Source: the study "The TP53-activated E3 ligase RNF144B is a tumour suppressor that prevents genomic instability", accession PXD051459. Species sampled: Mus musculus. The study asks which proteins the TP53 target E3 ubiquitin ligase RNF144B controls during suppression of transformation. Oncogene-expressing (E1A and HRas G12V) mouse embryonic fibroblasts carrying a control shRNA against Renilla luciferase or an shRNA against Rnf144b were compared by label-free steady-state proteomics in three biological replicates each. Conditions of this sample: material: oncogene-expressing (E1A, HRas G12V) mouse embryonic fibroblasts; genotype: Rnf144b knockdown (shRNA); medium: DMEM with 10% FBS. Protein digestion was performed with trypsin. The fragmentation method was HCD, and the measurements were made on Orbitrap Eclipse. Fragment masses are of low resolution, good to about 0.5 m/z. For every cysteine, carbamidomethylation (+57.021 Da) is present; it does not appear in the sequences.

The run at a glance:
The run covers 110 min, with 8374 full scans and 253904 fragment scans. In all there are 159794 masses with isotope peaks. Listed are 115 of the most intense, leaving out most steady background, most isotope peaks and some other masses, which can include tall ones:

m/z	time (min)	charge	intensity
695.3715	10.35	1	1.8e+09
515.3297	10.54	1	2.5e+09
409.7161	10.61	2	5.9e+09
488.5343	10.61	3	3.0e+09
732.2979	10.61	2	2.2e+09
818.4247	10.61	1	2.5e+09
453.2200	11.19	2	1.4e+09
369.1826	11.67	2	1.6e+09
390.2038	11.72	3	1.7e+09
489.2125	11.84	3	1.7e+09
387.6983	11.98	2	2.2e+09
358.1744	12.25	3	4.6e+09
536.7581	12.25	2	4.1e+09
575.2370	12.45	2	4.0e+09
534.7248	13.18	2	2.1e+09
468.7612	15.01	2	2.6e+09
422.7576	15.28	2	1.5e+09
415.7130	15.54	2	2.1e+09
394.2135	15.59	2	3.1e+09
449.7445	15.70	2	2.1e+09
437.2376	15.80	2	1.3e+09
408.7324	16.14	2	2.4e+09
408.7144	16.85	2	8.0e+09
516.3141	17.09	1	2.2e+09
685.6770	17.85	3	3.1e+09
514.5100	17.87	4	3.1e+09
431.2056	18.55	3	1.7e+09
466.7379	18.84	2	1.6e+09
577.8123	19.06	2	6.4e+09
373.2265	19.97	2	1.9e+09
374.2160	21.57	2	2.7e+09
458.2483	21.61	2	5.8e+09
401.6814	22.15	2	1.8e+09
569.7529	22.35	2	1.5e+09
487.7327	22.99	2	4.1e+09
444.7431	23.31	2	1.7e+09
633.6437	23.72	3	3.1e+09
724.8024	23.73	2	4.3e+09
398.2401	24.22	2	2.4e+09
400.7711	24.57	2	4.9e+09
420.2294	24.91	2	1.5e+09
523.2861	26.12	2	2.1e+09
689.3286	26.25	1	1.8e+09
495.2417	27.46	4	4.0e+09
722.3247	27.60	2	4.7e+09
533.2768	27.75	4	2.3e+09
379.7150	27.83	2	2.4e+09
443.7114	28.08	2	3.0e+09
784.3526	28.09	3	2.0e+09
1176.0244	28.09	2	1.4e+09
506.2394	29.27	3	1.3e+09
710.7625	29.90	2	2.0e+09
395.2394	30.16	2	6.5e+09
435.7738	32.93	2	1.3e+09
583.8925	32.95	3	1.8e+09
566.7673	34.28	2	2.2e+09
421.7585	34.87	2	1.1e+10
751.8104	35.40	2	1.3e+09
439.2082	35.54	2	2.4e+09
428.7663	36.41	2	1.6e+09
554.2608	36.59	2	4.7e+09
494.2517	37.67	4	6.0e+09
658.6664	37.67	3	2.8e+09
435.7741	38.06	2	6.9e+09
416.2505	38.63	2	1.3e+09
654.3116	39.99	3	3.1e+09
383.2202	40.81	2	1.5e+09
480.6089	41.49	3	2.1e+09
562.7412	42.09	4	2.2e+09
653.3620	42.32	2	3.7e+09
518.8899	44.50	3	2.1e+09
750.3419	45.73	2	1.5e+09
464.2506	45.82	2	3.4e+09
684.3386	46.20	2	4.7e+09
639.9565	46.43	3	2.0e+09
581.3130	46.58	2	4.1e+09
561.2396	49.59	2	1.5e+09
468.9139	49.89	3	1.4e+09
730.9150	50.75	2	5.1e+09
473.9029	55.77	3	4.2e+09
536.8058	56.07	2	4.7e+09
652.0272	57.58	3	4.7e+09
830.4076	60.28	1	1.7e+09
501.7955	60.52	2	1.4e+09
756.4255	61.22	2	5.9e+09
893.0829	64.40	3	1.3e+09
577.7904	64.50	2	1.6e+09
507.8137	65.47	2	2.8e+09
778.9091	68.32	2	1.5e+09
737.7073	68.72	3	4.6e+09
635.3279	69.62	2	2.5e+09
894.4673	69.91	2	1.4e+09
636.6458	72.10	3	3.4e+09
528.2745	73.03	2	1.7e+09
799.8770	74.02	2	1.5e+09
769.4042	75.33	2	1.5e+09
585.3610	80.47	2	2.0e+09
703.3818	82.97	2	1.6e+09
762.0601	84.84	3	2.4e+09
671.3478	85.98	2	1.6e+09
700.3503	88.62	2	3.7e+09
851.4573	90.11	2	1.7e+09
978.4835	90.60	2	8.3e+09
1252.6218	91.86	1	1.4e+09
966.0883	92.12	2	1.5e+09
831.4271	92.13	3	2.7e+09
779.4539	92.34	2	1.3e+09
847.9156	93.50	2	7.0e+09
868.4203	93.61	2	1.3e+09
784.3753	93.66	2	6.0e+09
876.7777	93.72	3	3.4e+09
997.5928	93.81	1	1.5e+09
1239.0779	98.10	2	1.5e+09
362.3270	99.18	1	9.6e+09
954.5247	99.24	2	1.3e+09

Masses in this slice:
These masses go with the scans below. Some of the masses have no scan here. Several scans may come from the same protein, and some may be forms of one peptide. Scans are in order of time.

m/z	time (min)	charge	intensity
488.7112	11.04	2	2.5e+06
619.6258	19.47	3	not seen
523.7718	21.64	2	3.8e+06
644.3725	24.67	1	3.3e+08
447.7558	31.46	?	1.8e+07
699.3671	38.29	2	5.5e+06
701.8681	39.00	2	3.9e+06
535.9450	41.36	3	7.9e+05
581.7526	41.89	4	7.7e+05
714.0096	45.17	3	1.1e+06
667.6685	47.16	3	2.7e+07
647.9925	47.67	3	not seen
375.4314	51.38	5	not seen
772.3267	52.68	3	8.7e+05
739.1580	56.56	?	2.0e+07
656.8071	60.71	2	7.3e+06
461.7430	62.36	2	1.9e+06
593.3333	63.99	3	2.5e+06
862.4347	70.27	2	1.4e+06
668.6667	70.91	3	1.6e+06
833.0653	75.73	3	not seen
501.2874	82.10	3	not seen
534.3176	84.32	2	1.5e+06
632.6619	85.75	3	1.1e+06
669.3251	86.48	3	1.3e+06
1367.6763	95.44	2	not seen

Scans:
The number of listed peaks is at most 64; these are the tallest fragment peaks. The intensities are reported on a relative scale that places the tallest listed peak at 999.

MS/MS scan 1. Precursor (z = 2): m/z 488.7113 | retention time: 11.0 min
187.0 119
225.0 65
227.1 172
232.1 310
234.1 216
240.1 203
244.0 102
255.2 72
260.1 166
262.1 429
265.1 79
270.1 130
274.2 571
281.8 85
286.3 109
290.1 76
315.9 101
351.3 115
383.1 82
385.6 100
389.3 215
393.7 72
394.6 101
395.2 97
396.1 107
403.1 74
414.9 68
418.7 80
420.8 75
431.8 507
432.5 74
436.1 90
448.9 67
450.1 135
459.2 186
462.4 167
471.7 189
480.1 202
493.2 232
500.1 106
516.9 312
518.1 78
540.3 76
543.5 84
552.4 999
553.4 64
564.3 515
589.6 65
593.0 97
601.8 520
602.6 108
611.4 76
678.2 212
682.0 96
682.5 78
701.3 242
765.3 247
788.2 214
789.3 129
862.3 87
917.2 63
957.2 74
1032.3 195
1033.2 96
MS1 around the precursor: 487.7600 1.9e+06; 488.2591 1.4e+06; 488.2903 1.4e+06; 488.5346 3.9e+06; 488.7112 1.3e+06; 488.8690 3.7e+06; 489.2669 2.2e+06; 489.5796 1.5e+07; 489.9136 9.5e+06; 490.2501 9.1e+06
Peak annotations: y2 +VR 274.2; y3 +D 389.3; y5 +CE 678.2; y6 +S 765.3; y6++ 383.1; y7 +P 862.3; y7++ 431.8; b4 459.2
Best match: NPSCEDVR (very strong)
Source protein: 7SK snRNA methylphosphate capping enzyme (Mepce, Q8K3A9)

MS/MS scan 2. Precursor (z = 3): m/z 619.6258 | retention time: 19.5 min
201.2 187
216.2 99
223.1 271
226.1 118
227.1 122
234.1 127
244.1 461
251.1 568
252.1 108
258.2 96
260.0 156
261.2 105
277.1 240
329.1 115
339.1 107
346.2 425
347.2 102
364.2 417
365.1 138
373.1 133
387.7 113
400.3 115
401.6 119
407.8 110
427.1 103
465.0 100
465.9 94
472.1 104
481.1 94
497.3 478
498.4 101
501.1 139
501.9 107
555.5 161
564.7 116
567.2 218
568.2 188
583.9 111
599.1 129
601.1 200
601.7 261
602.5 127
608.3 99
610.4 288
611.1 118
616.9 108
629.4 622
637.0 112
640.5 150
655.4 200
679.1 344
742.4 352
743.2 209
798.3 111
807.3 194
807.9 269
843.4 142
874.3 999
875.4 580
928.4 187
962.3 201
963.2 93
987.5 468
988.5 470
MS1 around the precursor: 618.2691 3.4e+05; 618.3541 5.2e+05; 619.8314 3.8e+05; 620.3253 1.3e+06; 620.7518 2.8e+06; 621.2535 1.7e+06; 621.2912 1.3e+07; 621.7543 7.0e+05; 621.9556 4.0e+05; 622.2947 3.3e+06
Peak annotations: y3 +PRK 400.3; y4 +P 497.3; y6 +SA 655.4; y7 +S 742.4; y9 +GE 928.4; y9++ 465.0; y12++ +EAE 629.4; y13++ +V 679.1; y14++ +Q 743.2; y15++ +E 807.3; b2 +DQ 244.1; b3 +E 373.1; b4 +Q 501.1; b4++ 251.1; b11++ 601.7; b2-H2O 226.1; b2-NH3 227.1; a2 216.2; y4 13C 498.4
Best match: DQEQVEAEGESSAPPRK (very strong)
Source protein: DET1- and DDB1-associated protein 1 (Dda1, Q9D9Z5)

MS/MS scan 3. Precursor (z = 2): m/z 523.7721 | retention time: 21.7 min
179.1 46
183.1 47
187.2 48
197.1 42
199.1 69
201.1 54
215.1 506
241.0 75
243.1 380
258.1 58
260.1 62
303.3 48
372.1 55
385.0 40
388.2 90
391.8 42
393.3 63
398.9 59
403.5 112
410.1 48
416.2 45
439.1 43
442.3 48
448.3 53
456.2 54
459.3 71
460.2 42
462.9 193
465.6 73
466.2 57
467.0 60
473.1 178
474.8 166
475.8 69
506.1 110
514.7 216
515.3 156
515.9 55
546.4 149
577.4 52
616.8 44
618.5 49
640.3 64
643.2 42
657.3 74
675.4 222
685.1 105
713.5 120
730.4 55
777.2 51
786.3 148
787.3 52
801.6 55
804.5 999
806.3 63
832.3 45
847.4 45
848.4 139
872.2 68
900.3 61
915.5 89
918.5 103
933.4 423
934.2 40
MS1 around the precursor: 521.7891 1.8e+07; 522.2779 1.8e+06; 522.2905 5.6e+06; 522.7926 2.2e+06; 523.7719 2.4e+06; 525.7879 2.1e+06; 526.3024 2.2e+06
Peak annotations: y2 +LK 260.1; y3 +Q 388.2; y4 +A 459.3; y5 +S 546.4; y6 +E 675.4; y7 +E 804.5; y8 +E 933.4; b2 +LE 243.1; y4-NH3 442.3; y6-H2O 657.3; y7-H2O 786.3; y8-H2O 915.5; a2 215.1; parent-H2O++ 514.7
Best match: LEEESAQLK (very strong)
Source protein: Rab GTPase-activating protein 1 (Rabgap1, A2AWA9)

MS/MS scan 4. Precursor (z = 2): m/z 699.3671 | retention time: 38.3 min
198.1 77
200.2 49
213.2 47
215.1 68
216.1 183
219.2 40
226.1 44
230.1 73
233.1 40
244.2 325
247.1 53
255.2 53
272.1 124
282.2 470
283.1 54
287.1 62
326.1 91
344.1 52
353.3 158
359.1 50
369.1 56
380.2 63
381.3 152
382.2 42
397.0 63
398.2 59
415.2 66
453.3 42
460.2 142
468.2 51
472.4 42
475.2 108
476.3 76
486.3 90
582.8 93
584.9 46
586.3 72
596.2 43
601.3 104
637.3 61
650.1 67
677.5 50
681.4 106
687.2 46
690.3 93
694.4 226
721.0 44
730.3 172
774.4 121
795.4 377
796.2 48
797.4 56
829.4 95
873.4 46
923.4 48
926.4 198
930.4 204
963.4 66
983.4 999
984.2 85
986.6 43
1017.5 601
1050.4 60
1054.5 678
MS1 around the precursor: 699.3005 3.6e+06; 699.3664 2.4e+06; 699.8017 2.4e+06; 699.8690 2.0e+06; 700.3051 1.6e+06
Peak annotations: y2 +PK 244.2; y3 +D 359.1; y6 +GGQ 601.3; y7 +E 730.3; y8 +V 829.4; y8++ 415.2; y9 +T 930.4; y10 +S 1017.5; b3 +PAL 282.2; b4 +V 381.3; b5 +S 468.2; b8 +TVE 797.4; y2-H2O 226.1; a4 353.3; parent-H2O++ 690.3; b4 13C 382.2
Best match: PALVSTVEGGQDPK (very strong)
Source protein: Protein RRP5 homolog (Pdcd11, Q6NS46)

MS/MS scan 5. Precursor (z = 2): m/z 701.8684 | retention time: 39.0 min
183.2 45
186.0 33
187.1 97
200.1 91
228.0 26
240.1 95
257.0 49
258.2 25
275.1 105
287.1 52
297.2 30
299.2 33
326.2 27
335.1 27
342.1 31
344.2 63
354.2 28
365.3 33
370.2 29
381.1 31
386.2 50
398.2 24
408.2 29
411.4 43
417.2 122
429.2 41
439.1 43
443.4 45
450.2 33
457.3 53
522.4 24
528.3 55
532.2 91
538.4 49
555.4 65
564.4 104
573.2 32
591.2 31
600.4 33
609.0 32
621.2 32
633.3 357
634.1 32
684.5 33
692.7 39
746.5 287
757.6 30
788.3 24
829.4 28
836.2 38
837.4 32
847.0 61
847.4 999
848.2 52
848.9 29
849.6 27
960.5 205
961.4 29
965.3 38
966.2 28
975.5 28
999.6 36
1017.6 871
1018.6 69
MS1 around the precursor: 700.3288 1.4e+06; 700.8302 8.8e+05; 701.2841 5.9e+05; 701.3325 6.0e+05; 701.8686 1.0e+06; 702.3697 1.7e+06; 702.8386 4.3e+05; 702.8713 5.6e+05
Peak annotations: y3 +NQR 417.2; y4 +D 532.2; y5 +T 633.3; y6 +L 746.5; y7 +T 847.4; y8 +I 960.5; y9 +G 1017.6; b2 +VS 187.1; b3 +A 258.2; b4 +Q 386.2; b5 +G 443.4; y7-H2O 829.4; y9-H2O 999.6; y10-H2O++ 564.4; b3-H2O 240.1; b6-H2O 538.4; a6 528.3; y8 13C 961.4; y9 13C 1018.6
Best match: VSAQGITLTDNQR (very strong)
Source protein: Tensin-3 (Tns3, Q5SSZ5) (or a close relative)

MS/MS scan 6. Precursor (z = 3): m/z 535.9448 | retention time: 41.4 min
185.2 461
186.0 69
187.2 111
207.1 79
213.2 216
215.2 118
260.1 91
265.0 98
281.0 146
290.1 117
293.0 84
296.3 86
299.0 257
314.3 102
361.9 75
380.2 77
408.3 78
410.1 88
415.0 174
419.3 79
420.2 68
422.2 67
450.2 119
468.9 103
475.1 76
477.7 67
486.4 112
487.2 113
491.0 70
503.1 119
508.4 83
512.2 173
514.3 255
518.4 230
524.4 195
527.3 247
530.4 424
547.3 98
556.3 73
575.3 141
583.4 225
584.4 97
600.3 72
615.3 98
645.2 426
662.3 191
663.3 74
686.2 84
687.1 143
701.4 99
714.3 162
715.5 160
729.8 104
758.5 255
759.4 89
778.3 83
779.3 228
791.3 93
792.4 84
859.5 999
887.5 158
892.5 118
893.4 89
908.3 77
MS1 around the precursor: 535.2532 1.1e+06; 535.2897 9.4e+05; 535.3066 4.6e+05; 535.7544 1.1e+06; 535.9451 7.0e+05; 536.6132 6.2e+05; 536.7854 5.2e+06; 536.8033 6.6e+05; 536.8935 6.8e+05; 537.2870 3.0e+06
Peak annotations: y3 +MLR 419.3; y4 +V 518.4; y5 +G 575.3; y6 +S 662.3; y7 +E 791.3; y8 +T 892.5; b5 583.4; b6 +M 714.3; b7++ +T 408.3; y6-NH3 645.2; b3-H2O 380.2; b4 or y9++ 512.2; b5 13C 584.4; y6 13C 663.3
Best match: RLQNAMTESGVMLR (very strong)
Source protein: Large ribosomal subunit protein uL18m (Mrpl18, Q9CQL5)

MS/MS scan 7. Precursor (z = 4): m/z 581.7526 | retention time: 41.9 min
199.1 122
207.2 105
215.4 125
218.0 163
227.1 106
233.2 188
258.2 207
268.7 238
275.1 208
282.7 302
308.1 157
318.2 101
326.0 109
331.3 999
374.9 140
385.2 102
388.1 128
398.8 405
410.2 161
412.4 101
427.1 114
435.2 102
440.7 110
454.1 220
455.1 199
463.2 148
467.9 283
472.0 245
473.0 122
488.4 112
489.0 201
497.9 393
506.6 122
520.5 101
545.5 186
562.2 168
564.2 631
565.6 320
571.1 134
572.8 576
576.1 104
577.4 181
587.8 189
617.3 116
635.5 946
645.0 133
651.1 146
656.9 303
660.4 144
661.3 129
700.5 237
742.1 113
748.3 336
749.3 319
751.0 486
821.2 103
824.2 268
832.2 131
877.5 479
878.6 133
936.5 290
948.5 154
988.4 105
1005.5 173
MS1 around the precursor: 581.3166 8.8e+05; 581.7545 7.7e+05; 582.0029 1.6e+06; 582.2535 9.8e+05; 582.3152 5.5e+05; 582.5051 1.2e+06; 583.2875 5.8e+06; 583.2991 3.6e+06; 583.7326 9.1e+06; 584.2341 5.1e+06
Peak annotations: y3 +HTK 385.2; y5 +YS 635.5; y6 +I 748.3; y7 +E 877.5; y8 +Q 1005.5; y10++ +FC 656.9; y11++ +S 700.5; y12++ +T 751.0; y13++ +Y 832.2; b2 +HH 275.1; b3 +C 435.2; b4 +E 564.2; b4++ 282.7; b5++ +P 331.3; b6 +Y 824.2; b7++ +T 463.2; b10++ +SFC 660.4; y5-H2O 617.3; parent-H2O++++ 577.4; y7 13C 878.6
Best match: HHCEPYTSFCQEIYSHTK (very strong)
Source protein: MICOS complex subunit Mic26 (Apoo, Q9DCZ4)

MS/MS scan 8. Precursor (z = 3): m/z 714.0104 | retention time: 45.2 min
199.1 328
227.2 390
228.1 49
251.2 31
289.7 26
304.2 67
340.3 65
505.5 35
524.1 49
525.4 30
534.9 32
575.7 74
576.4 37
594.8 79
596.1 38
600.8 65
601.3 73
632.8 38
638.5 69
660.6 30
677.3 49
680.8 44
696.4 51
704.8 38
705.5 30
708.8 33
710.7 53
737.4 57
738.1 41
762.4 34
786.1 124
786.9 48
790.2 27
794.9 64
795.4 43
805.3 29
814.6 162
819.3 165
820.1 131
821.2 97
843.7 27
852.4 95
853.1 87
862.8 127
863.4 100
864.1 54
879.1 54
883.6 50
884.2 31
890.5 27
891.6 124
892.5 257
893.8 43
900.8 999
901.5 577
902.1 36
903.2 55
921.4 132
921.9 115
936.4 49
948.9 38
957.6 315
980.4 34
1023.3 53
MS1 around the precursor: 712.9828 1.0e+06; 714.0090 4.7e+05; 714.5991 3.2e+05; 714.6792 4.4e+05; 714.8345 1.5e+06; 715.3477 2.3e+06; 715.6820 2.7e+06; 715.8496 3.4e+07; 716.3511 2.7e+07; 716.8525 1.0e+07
Peak annotations: y2 +ER 304.2; y8 936.4; y9 +S 1023.3; y12++ +HVT 680.8; y15++ +NNN[Deamidated] 852.4; y16++ +P 900.8; y17++ +L 957.6; b2 +IL 227.2; b3 +L 340.3; b7-H2O 762.4; a2 199.1
Best match: ILLPNNN[Deamidated]HVTSDTGETEER (very weak); ILLPN[Deamidated]NNHVTSDTGETEER (very weak); ILLPNN[Deamidated]NHVTSDTGETEER (very weak)
The peaks do not settle the modification site.
Source protein: Protein PML (Pml, Q60953)

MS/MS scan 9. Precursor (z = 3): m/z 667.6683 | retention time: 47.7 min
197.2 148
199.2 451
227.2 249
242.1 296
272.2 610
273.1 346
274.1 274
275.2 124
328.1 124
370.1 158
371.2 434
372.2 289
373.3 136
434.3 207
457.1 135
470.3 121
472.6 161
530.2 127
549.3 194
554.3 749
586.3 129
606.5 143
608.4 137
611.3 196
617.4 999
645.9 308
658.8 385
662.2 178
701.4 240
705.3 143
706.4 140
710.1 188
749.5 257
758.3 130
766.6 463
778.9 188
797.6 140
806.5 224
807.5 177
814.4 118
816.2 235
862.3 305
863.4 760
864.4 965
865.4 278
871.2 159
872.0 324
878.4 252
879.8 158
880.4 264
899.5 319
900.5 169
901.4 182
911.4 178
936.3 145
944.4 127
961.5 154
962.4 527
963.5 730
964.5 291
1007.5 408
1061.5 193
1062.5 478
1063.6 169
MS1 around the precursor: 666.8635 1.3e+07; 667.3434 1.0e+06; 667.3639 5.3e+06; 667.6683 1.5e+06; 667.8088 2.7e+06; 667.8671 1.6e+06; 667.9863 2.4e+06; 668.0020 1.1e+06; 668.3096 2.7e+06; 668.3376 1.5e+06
Peak annotations: y2 +PR 272.2; y9++ 530.2; y10++ +L 586.3; y12++ +SG 658.8; b3 +[Acetyl]-MVP 370.1; b9++ 472.6; b5-H2O 611.3
Best match: [Acetyl]-MVPVCGSGLSARLEETPR (very strong)
Source protein: Homeobox A7 (Hoxa7, G3UZS1)

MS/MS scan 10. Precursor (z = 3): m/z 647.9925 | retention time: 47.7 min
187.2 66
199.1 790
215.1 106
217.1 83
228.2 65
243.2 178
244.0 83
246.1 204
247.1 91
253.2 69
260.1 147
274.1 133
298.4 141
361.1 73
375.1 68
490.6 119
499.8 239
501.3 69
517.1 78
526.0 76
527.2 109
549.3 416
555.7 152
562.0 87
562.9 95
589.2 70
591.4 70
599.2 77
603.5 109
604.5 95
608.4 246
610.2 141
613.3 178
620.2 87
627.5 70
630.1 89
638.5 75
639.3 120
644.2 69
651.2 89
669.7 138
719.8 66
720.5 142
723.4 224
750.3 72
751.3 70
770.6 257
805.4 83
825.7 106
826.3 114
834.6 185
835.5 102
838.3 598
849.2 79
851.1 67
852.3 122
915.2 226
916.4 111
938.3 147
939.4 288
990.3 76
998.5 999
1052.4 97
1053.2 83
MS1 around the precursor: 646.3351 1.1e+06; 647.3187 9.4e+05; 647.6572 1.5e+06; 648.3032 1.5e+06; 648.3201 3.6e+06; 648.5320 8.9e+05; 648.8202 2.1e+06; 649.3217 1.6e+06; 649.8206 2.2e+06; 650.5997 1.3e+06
Peak annotations: y2 +VK 246.1; y3 +D 361.1; y5 +VM 591.4; y9 1052.4; y9++ 527.2; y10++ +G 555.7; y11++ +D 613.3; y12++ +I 669.7; y13++ +T 719.8; y14++ +T 770.6; y15++ +Q 834.6; y16+++ +C 610.2; b2 +LC 274.1; y2-H2O 228.2
Best match: LCQTTIDGHPQVVMDVK isolated at M+1 (strong)
Source protein: Glutamyl-tRNA(Gln) amidotransferase subunit B, mitochondrial (Gatb, Q99JT1)

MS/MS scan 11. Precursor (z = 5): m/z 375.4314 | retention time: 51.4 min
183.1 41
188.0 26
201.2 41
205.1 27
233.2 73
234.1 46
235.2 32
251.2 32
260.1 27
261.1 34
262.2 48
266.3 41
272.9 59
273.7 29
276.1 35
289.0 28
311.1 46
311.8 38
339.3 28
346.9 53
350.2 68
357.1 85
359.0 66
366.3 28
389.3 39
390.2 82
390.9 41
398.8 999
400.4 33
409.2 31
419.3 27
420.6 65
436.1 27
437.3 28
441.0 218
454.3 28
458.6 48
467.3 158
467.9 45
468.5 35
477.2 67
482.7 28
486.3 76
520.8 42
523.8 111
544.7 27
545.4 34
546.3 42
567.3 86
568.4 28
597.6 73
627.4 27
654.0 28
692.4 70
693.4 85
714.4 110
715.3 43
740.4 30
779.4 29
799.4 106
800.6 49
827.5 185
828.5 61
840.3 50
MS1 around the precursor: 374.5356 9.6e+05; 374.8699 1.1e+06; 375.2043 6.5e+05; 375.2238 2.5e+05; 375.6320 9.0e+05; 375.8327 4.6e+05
Peak annotations: y2 +TR 276.1; y3 +L 389.3; y4 +P 486.3; y8++ 467.3; y9++ +L 523.8; b2 +LS 201.2; b5 +LRP 567.3; b7 +IF 827.5; y12-H2O++ 693.4; y10+++ or y7++ 398.8; b14++ or a7 799.4; b5 13C 568.4; b7 13C 828.5
Best match: LSLRPIFLHPGRPLTR (very strong)
Source protein: Protein RRP5 homolog (Pdcd11, Q6NS46)

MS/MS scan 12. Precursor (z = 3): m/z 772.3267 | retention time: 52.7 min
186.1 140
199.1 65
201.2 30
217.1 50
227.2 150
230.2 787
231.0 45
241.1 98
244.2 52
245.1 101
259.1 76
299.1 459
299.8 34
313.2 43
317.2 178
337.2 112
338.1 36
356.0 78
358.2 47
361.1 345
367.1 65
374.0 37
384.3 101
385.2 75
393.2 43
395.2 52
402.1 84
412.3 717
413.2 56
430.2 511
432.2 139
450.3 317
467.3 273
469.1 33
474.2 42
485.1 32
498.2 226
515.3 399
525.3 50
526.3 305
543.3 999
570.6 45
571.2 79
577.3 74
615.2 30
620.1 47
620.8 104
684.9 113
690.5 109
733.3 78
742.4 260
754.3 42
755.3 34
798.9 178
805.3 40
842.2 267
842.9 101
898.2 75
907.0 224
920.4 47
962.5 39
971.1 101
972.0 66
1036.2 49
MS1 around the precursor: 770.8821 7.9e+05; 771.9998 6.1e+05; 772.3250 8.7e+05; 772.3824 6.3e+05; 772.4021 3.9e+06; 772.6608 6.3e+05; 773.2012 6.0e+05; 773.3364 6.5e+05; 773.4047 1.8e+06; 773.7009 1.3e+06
Peak annotations: y5 577.3; y6 +I 690.5; y7 +D 805.3; y8 +D 920.4; y11++ +VGY 620.8; y12++ +E 684.9; y13++ +N[Deamidated] 742.4; y14++ +L 798.9; y15++ +S 842.2; y16++ +E 907.0; y18++ +EE 1036.2; b2 +ED 245.1; b3 +E 374.0; b2-H2O 227.2; b3-H2O 356.0; b4-H2O 485.1; a2 217.1
Best match: EDEEESLN[Deamidated]EVGYDDIGGCRK (strong)
Source protein: Transitional endoplasmic reticulum ATPase (Vcp, Q01853)

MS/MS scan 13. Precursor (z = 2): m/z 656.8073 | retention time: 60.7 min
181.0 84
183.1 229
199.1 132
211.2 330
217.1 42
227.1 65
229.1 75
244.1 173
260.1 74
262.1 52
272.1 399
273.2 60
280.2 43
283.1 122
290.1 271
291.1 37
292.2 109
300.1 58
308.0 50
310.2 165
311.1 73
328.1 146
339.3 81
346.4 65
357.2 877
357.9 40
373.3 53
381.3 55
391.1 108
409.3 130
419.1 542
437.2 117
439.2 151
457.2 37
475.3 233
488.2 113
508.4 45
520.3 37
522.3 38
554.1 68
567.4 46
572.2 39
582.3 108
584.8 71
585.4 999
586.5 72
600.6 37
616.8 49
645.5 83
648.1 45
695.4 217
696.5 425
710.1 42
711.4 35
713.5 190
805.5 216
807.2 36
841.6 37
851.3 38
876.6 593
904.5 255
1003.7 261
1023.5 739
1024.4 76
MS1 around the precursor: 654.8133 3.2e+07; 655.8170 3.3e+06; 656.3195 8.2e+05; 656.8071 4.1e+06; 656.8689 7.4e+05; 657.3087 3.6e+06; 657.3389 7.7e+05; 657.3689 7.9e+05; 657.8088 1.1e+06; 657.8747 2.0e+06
Peak annotations: y2 +LK 260.1; y3 +P 357.2; y4 +M 488.2; y5 +P 585.4; y6 +Q 713.5; y7 +Y 876.6; y8 +F 1023.5; b2 +EC 290.1; b3 +F 437.2; y3-H2O 339.3; b2-H2O 272.1; b3-H2O 419.1; b4-H2O 582.3; b5-NH3 711.4; b6-H2O 807.2; a2 262.1; a3 409.3; a4 572.2; y5 13C 586.5; y8 13C 1024.4
Best match: ECFYQPMPLK (very strong)
Source protein: Transmembrane emp24 domain-containing protein 5 (Tmed5, Q9CXE7)

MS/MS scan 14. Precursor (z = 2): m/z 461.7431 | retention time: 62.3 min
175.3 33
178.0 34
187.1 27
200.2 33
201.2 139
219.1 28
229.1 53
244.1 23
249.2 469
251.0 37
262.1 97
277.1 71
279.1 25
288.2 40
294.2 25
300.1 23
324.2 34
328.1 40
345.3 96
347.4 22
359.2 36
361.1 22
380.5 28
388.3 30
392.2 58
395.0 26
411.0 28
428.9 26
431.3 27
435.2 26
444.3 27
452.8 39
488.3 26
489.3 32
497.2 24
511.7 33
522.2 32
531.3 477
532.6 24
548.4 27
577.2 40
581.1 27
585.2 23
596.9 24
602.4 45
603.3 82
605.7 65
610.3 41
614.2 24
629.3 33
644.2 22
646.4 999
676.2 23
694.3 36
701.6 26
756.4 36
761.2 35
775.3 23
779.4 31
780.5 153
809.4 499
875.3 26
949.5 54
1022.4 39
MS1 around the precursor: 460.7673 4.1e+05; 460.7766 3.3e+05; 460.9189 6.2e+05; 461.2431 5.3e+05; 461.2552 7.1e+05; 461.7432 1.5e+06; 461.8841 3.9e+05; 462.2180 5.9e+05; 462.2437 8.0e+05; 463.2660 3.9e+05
Peak annotations: y1 +R 175.3; y2 +L 288.2; y3 +G 345.3; y4 +W 531.3; y5 +D 646.4; y6 +Y 809.4; b2 +LY 277.1; b3 +D 392.2; y5-NH3 629.3; a2 249.2
Best match: LYDWGLR (very strong)
Source protein: MICOS complex subunit Mic26 (Apoo, Q9DCZ4)

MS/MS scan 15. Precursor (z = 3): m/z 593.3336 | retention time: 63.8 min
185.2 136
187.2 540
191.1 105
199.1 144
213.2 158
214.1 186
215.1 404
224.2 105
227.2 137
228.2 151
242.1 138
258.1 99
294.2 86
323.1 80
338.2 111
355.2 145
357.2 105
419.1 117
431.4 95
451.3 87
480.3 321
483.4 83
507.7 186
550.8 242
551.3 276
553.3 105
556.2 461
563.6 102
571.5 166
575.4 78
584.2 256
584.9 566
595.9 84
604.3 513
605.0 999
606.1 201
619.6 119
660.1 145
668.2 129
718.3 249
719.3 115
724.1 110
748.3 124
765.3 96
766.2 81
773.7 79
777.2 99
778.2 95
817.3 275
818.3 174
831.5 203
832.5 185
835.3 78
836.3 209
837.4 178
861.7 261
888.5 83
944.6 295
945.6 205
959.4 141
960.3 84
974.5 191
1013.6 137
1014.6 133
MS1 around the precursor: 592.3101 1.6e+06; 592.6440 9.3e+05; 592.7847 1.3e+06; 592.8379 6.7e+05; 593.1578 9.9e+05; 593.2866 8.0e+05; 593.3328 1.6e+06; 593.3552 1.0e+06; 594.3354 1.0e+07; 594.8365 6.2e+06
Peak annotations: y2 +FK 294.2; y7 817.3; y9 +PV 1013.6; y10++ +P 556.2; y11++ +P 604.3; b2 +TL 215.1; b5 +VQE 571.5; b6 +P 668.2; b7 +P 765.3; b11++ 575.4; y14-H2O++ 773.7; b5-H2O 553.3; a2 187.2; y7 13C 818.3
Best match: TLVQEPPPVSTVVHFK (strong)
Source protein: Tensin-3 (Tns3, Q5SSZ5)

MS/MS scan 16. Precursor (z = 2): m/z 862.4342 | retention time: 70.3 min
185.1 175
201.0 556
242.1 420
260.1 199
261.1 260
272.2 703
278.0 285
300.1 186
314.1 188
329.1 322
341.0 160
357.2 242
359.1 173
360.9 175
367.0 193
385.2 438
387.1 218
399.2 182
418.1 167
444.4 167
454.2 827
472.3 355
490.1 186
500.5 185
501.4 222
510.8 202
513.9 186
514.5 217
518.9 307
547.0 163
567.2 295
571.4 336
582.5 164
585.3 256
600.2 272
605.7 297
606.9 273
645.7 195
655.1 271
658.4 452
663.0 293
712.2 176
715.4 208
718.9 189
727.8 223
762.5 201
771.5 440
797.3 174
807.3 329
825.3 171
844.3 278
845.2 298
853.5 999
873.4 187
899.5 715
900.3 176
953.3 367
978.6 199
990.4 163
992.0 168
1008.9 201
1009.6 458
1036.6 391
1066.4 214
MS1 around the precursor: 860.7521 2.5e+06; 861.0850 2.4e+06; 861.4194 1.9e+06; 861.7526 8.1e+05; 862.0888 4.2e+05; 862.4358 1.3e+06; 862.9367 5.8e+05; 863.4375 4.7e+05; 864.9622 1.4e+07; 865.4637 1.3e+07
Peak annotations: y3 +VLR 387.1; y5 +AL 571.4; y6 +S 658.4; y7 +I 771.5; y8 +Q 899.5; y9 +H 1036.6; y9++ 518.9; y13++ 727.8; b4 399.2; b8 825.3; b9 +Q 953.3; b10 +I 1066.4; a3 242.1; a8 797.3; b14++ or y13-H2O++ 718.9; y15++ or b8-H2O 807.3; parent-H2O++ 853.5
Best match: [Gln->pyro-Glu]-QSAEDSSHQISALVLR (very strong)
Source protein: Rab GTPase-binding effector protein 1 (Rabep1, O35551)

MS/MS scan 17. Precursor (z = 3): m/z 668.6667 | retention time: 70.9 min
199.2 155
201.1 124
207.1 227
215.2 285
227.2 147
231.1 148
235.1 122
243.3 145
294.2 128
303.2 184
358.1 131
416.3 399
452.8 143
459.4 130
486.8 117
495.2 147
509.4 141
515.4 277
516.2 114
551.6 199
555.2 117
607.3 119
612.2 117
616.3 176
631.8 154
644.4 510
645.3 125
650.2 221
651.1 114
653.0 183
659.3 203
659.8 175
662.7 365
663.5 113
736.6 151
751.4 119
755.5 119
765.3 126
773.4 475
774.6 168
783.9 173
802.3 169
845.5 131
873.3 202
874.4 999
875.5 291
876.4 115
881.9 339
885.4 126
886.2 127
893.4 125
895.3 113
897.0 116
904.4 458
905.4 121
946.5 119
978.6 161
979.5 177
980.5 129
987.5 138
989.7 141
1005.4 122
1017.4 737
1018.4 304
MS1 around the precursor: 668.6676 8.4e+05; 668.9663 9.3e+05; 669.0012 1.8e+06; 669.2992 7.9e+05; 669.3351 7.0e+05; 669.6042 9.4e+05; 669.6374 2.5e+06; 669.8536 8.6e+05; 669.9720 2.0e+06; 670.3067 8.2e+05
Peak annotations: y2 +QR 303.2; y3 +I 416.3; y4 +V 515.4; y5 +E 644.4; y6 +E 773.4; y7 +T 874.4; y15++ 885.4; b2 +SF 235.1; b8 904.4; b8++ 452.8; b9 +L 1017.4; b9++ 509.4; b11++ +LT 616.3; b11-H2O++ 607.3; a2 207.1; parent-H2O+++ 662.7; y4 13C 516.2; y5 13C 645.3; y7 13C 875.5; b8 13C 905.4; b9 13C 1018.4
Best match: SFISHCGDLLTEEVIQR (very strong)
Source protein: HEAT repeat-containing protein 5A (Heatr5a, Q5PRF0)

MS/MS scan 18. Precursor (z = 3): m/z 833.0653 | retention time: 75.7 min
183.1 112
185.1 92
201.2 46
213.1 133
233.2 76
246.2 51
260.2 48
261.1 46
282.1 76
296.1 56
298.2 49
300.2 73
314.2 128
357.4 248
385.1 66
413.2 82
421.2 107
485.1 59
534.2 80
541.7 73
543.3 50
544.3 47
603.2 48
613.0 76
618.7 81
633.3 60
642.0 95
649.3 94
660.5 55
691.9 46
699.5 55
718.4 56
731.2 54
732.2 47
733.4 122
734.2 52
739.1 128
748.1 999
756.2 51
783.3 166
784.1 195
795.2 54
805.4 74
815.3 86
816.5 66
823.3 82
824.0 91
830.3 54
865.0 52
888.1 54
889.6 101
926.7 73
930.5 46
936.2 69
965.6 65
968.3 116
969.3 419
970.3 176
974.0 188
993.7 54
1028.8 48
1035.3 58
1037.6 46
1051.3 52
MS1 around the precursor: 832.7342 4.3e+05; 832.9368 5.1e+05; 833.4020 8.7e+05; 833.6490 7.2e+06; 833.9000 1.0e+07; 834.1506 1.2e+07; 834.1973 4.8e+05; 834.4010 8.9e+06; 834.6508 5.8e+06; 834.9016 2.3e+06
Peak annotations: y2 +IK 260.2; y3 +P 357.4; y5 +GE 543.3; y8 +HCE 969.3; y11++ +TVI 642.0; y13++ +PD 748.1; y14++ +A 783.3; y16++ +IV 889.6; y19+++ +PYC 733.4; b2 +DP 213.1; b3 +S 300.2; y13-H2O++ 739.1; y15-H2O++ 824.0; b3-H2O 282.1; a2 185.1; b7-H2O or y7-NH3 815.3; y8 13C 970.3
Best match: DPSPYCIVAPDTVIHCEGEPIK (very strong)
Source protein: Transitional endoplasmic reticulum ATPase (Vcp, Q01853)

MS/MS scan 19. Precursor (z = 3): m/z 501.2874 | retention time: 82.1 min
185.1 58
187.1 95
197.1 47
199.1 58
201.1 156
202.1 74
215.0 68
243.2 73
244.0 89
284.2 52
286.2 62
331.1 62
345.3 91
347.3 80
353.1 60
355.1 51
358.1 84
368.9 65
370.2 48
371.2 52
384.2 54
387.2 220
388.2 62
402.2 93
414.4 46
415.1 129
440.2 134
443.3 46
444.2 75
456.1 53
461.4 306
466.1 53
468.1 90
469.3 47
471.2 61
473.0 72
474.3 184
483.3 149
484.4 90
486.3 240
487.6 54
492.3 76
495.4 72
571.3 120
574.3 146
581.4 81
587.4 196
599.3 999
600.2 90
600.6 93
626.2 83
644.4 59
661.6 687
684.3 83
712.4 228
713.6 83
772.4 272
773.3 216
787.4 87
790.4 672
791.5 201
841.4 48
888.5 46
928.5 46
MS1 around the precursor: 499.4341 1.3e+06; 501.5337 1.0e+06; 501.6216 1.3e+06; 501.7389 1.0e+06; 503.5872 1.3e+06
Peak annotations: y3 +SIK 347.3; y4 +N 461.4; y5 +I 574.3; y6 +S 661.6; y6++ 331.1; y7 +E 790.4; b3 +KLE 371.2; b4 +D 486.3; b5 +I 599.3; b6 +L 712.4; b7 +E 841.4; b8 +S 928.5; y4-NH3 444.2; y7-H2O 772.4; b3-H2O 353.1; b5-H2O 581.4; a5 571.3; b5 13C 600.2; y7 13C 791.5
Best match: KLEDILESINSIK (very strong)
Source protein: Transmembrane emp24 domain-containing protein 5 (Tmed5, Q9CXE7)

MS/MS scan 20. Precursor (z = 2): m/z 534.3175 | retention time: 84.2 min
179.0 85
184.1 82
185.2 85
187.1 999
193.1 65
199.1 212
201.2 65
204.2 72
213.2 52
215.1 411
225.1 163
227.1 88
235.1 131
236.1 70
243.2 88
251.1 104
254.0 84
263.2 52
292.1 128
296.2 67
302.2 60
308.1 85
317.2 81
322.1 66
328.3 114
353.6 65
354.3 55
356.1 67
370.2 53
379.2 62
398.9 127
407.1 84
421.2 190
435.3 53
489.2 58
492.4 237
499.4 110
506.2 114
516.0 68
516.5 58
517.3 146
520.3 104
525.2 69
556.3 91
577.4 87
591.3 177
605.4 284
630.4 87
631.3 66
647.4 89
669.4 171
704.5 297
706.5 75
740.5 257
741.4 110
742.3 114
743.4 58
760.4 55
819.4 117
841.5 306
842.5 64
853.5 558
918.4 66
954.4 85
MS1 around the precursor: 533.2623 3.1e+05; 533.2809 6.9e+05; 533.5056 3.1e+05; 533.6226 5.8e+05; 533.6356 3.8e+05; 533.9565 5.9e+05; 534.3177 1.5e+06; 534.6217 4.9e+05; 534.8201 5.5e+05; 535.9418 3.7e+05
Peak annotations: y4 499.4; y5 +G 556.3; y6 +L 669.4; y7 +A 740.5; y8 +I 853.5; b2 +TI 215.1; b3 +I 328.3; b7 706.5; b8 +L 819.4; b9 +V 918.4; a2 187.1; y7 13C 741.4
Best match: TIIALGHLVM (very strong)
Source protein: Cullin-associated NEDD8-dissociated protein 1 (Cand1, Q6ZQ38)

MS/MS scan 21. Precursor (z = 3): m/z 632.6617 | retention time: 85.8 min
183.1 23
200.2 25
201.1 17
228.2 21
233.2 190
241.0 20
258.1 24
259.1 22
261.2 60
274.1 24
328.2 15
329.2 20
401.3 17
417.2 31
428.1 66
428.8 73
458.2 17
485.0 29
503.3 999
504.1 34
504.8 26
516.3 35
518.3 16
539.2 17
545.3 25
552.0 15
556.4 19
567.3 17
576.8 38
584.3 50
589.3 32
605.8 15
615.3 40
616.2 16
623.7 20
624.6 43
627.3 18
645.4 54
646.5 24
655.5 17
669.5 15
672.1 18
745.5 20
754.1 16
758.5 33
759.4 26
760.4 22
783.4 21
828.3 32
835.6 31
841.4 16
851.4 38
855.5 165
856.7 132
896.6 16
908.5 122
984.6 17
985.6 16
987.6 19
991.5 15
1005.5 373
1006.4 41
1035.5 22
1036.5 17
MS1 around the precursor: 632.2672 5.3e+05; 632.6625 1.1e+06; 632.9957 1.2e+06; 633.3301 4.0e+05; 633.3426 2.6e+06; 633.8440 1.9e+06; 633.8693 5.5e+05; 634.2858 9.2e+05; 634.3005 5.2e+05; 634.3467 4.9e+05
Peak annotations: y4 516.3; y5 +E 645.4; y6 +L 758.5; y7 +P 855.5; b2 +LN 228.2; b5 +EQV 584.3; b7 +AQ 783.4; a2 200.2; a3 329.2; y5 13C 646.5
Best match: LNEQVAQEEPLEDLLR (strong)
Source protein: Protein RRP5 homolog (Pdcd11, Q6NS46)

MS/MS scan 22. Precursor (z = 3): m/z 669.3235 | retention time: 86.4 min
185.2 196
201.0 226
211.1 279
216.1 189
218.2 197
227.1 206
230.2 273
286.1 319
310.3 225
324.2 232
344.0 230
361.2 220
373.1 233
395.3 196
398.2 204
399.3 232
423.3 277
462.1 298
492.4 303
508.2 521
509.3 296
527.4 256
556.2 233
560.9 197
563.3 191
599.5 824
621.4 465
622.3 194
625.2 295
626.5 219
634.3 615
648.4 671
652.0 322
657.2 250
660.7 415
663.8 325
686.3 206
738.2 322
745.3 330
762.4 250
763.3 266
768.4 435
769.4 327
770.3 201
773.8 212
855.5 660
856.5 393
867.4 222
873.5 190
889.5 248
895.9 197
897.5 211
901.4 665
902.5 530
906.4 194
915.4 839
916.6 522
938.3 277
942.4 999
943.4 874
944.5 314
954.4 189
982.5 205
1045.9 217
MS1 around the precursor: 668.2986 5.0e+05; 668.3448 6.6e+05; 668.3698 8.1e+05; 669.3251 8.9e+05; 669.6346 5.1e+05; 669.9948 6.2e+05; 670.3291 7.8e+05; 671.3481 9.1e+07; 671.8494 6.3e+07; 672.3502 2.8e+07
Peak annotations: y2 +WR 361.2; y3 +F 508.2; y4 +L 621.4; y5 +F 768.4; y6 +S 855.5; y7 +S 942.4; y10++ +SQY 660.7; y15++ 938.3; b6 686.3; b8 +SQ 901.4; y4 13C 622.3; y6 13C 856.5
Best match: MRDPVSSQYSSFLFWR (very strong)
Source protein: Protein AF1q (Mllt11, P97783)

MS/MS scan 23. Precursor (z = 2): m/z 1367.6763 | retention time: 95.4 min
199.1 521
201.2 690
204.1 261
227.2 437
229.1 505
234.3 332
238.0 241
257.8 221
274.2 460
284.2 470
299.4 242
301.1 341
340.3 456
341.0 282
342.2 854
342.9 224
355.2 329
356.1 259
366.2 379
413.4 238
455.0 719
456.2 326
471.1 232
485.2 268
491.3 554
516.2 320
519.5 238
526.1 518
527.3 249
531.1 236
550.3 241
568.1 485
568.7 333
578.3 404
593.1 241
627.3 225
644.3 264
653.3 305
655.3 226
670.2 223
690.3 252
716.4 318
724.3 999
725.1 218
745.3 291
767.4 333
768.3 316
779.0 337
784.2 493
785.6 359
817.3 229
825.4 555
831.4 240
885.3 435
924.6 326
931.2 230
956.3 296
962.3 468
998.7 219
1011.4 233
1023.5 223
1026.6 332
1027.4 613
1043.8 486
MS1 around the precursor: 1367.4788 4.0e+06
Peak annotations: y2 +SK 234.3; y4 +YE 526.1; y5 +T 627.3; y6 +P 724.3; y7 +T 825.4; y9 +SD 1027.4; b2 +MP 229.1; b3 +I 342.2; b5-H2O 550.3; a2 201.2; y6 13C 725.1
Best match: MPIPELDLSELEGLGLSDTPTYESK (strong)
Source protein: Protein AF1q (Mllt11, P97783)

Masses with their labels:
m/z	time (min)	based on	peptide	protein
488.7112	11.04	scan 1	NPSCEDVR	Mepce
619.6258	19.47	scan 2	DQEQVEAEGESSAPPRK	Dda1
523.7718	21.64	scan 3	LEEESAQLK	Rabgap1
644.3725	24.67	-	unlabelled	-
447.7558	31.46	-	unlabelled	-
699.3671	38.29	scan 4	PALVSTVEGGQDPK	Pdcd11
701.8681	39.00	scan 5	VSAQGITLTDNQR	Tns3 (or a close relative)
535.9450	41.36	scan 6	RLQNAMTESGVMLR	Mrpl18
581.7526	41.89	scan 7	HHCEPYTSFCQEIYSHTK	Apoo
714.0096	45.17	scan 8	ILLPNNN[Deamidated]HVTSDTGETEER (site uncertain)	Pml
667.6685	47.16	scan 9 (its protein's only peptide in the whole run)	[Acetyl]-MVPVCGSGLSARLEETPR	Hoxa7 (rests on one peptide)
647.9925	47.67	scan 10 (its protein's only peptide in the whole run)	LCQTTIDGHPQVVMDVK isolated at M+1	Gatb (rests on one peptide)
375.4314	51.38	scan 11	LSLRPIFLHPGRPLTR	Pdcd11
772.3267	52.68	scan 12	EDEEESLN[Deamidated]EVGYDDIGGCRK	Vcp
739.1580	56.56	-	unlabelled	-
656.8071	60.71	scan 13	ECFYQPMPLK	Tmed5
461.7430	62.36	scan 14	LYDWGLR	Apoo
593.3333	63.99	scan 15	TLVQEPPPVSTVVHFK	Tns3
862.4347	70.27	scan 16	[Gln->pyro-Glu]-QSAEDSSHQISALVLR	Rabep1
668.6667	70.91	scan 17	SFISHCGDLLTEEVIQR	Heatr5a
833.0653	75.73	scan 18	DPSPYCIVAPDTVIHCEGEPIK	Vcp
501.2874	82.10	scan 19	KLEDILESINSIK	Tmed5
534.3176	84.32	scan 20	TIIALGHLVM	Cand1
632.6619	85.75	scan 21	LNEQVAQEEPLEDLLR	Pdcd11
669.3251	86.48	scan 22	MRDPVSSQYSSFLFWR	Mllt11
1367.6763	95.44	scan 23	MPIPELDLSELEGLGLSDTPTYESK	Mllt11

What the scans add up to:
- Scans 4, 11 and 21: 3 peptides of Protein RRP5 homolog (Pdcd11, Q6NS46). These scans cover residues 123-138, 343-358 and 708-721 of its 1862 residues.
- Scans 5 and 15: 2 peptides of Tensin-3 (Tns3, Q5SSZ5). These scans cover residues 1332-1360 of its 1440 residues. 1 of the peptides could also come from a close relative.
- Scans 7 and 14: 2 peptides of MICOS complex subunit Mic26 (Apoo, Q9DCZ4). These scans cover residues 69-86 and 166-172 of its 198 residues.
- Scans 12 and 18: 2 peptides of Transitional endoplasmic reticulum ATPase (Vcp, Q01853). These scans cover residues 169-190 and 192-211 of its 806 residues.
- Scans 13 and 19: 2 peptides of Transmembrane emp24 domain-containing protein 5 (Tmed5, Q9CXE7). These scans cover residues 46-55 and 152-164 of its 229 residues.
- Scans 22 and 23: 2 peptides of Protein AF1q (Mllt11, P97783). These scans cover residues 1-41 of its 90 residues.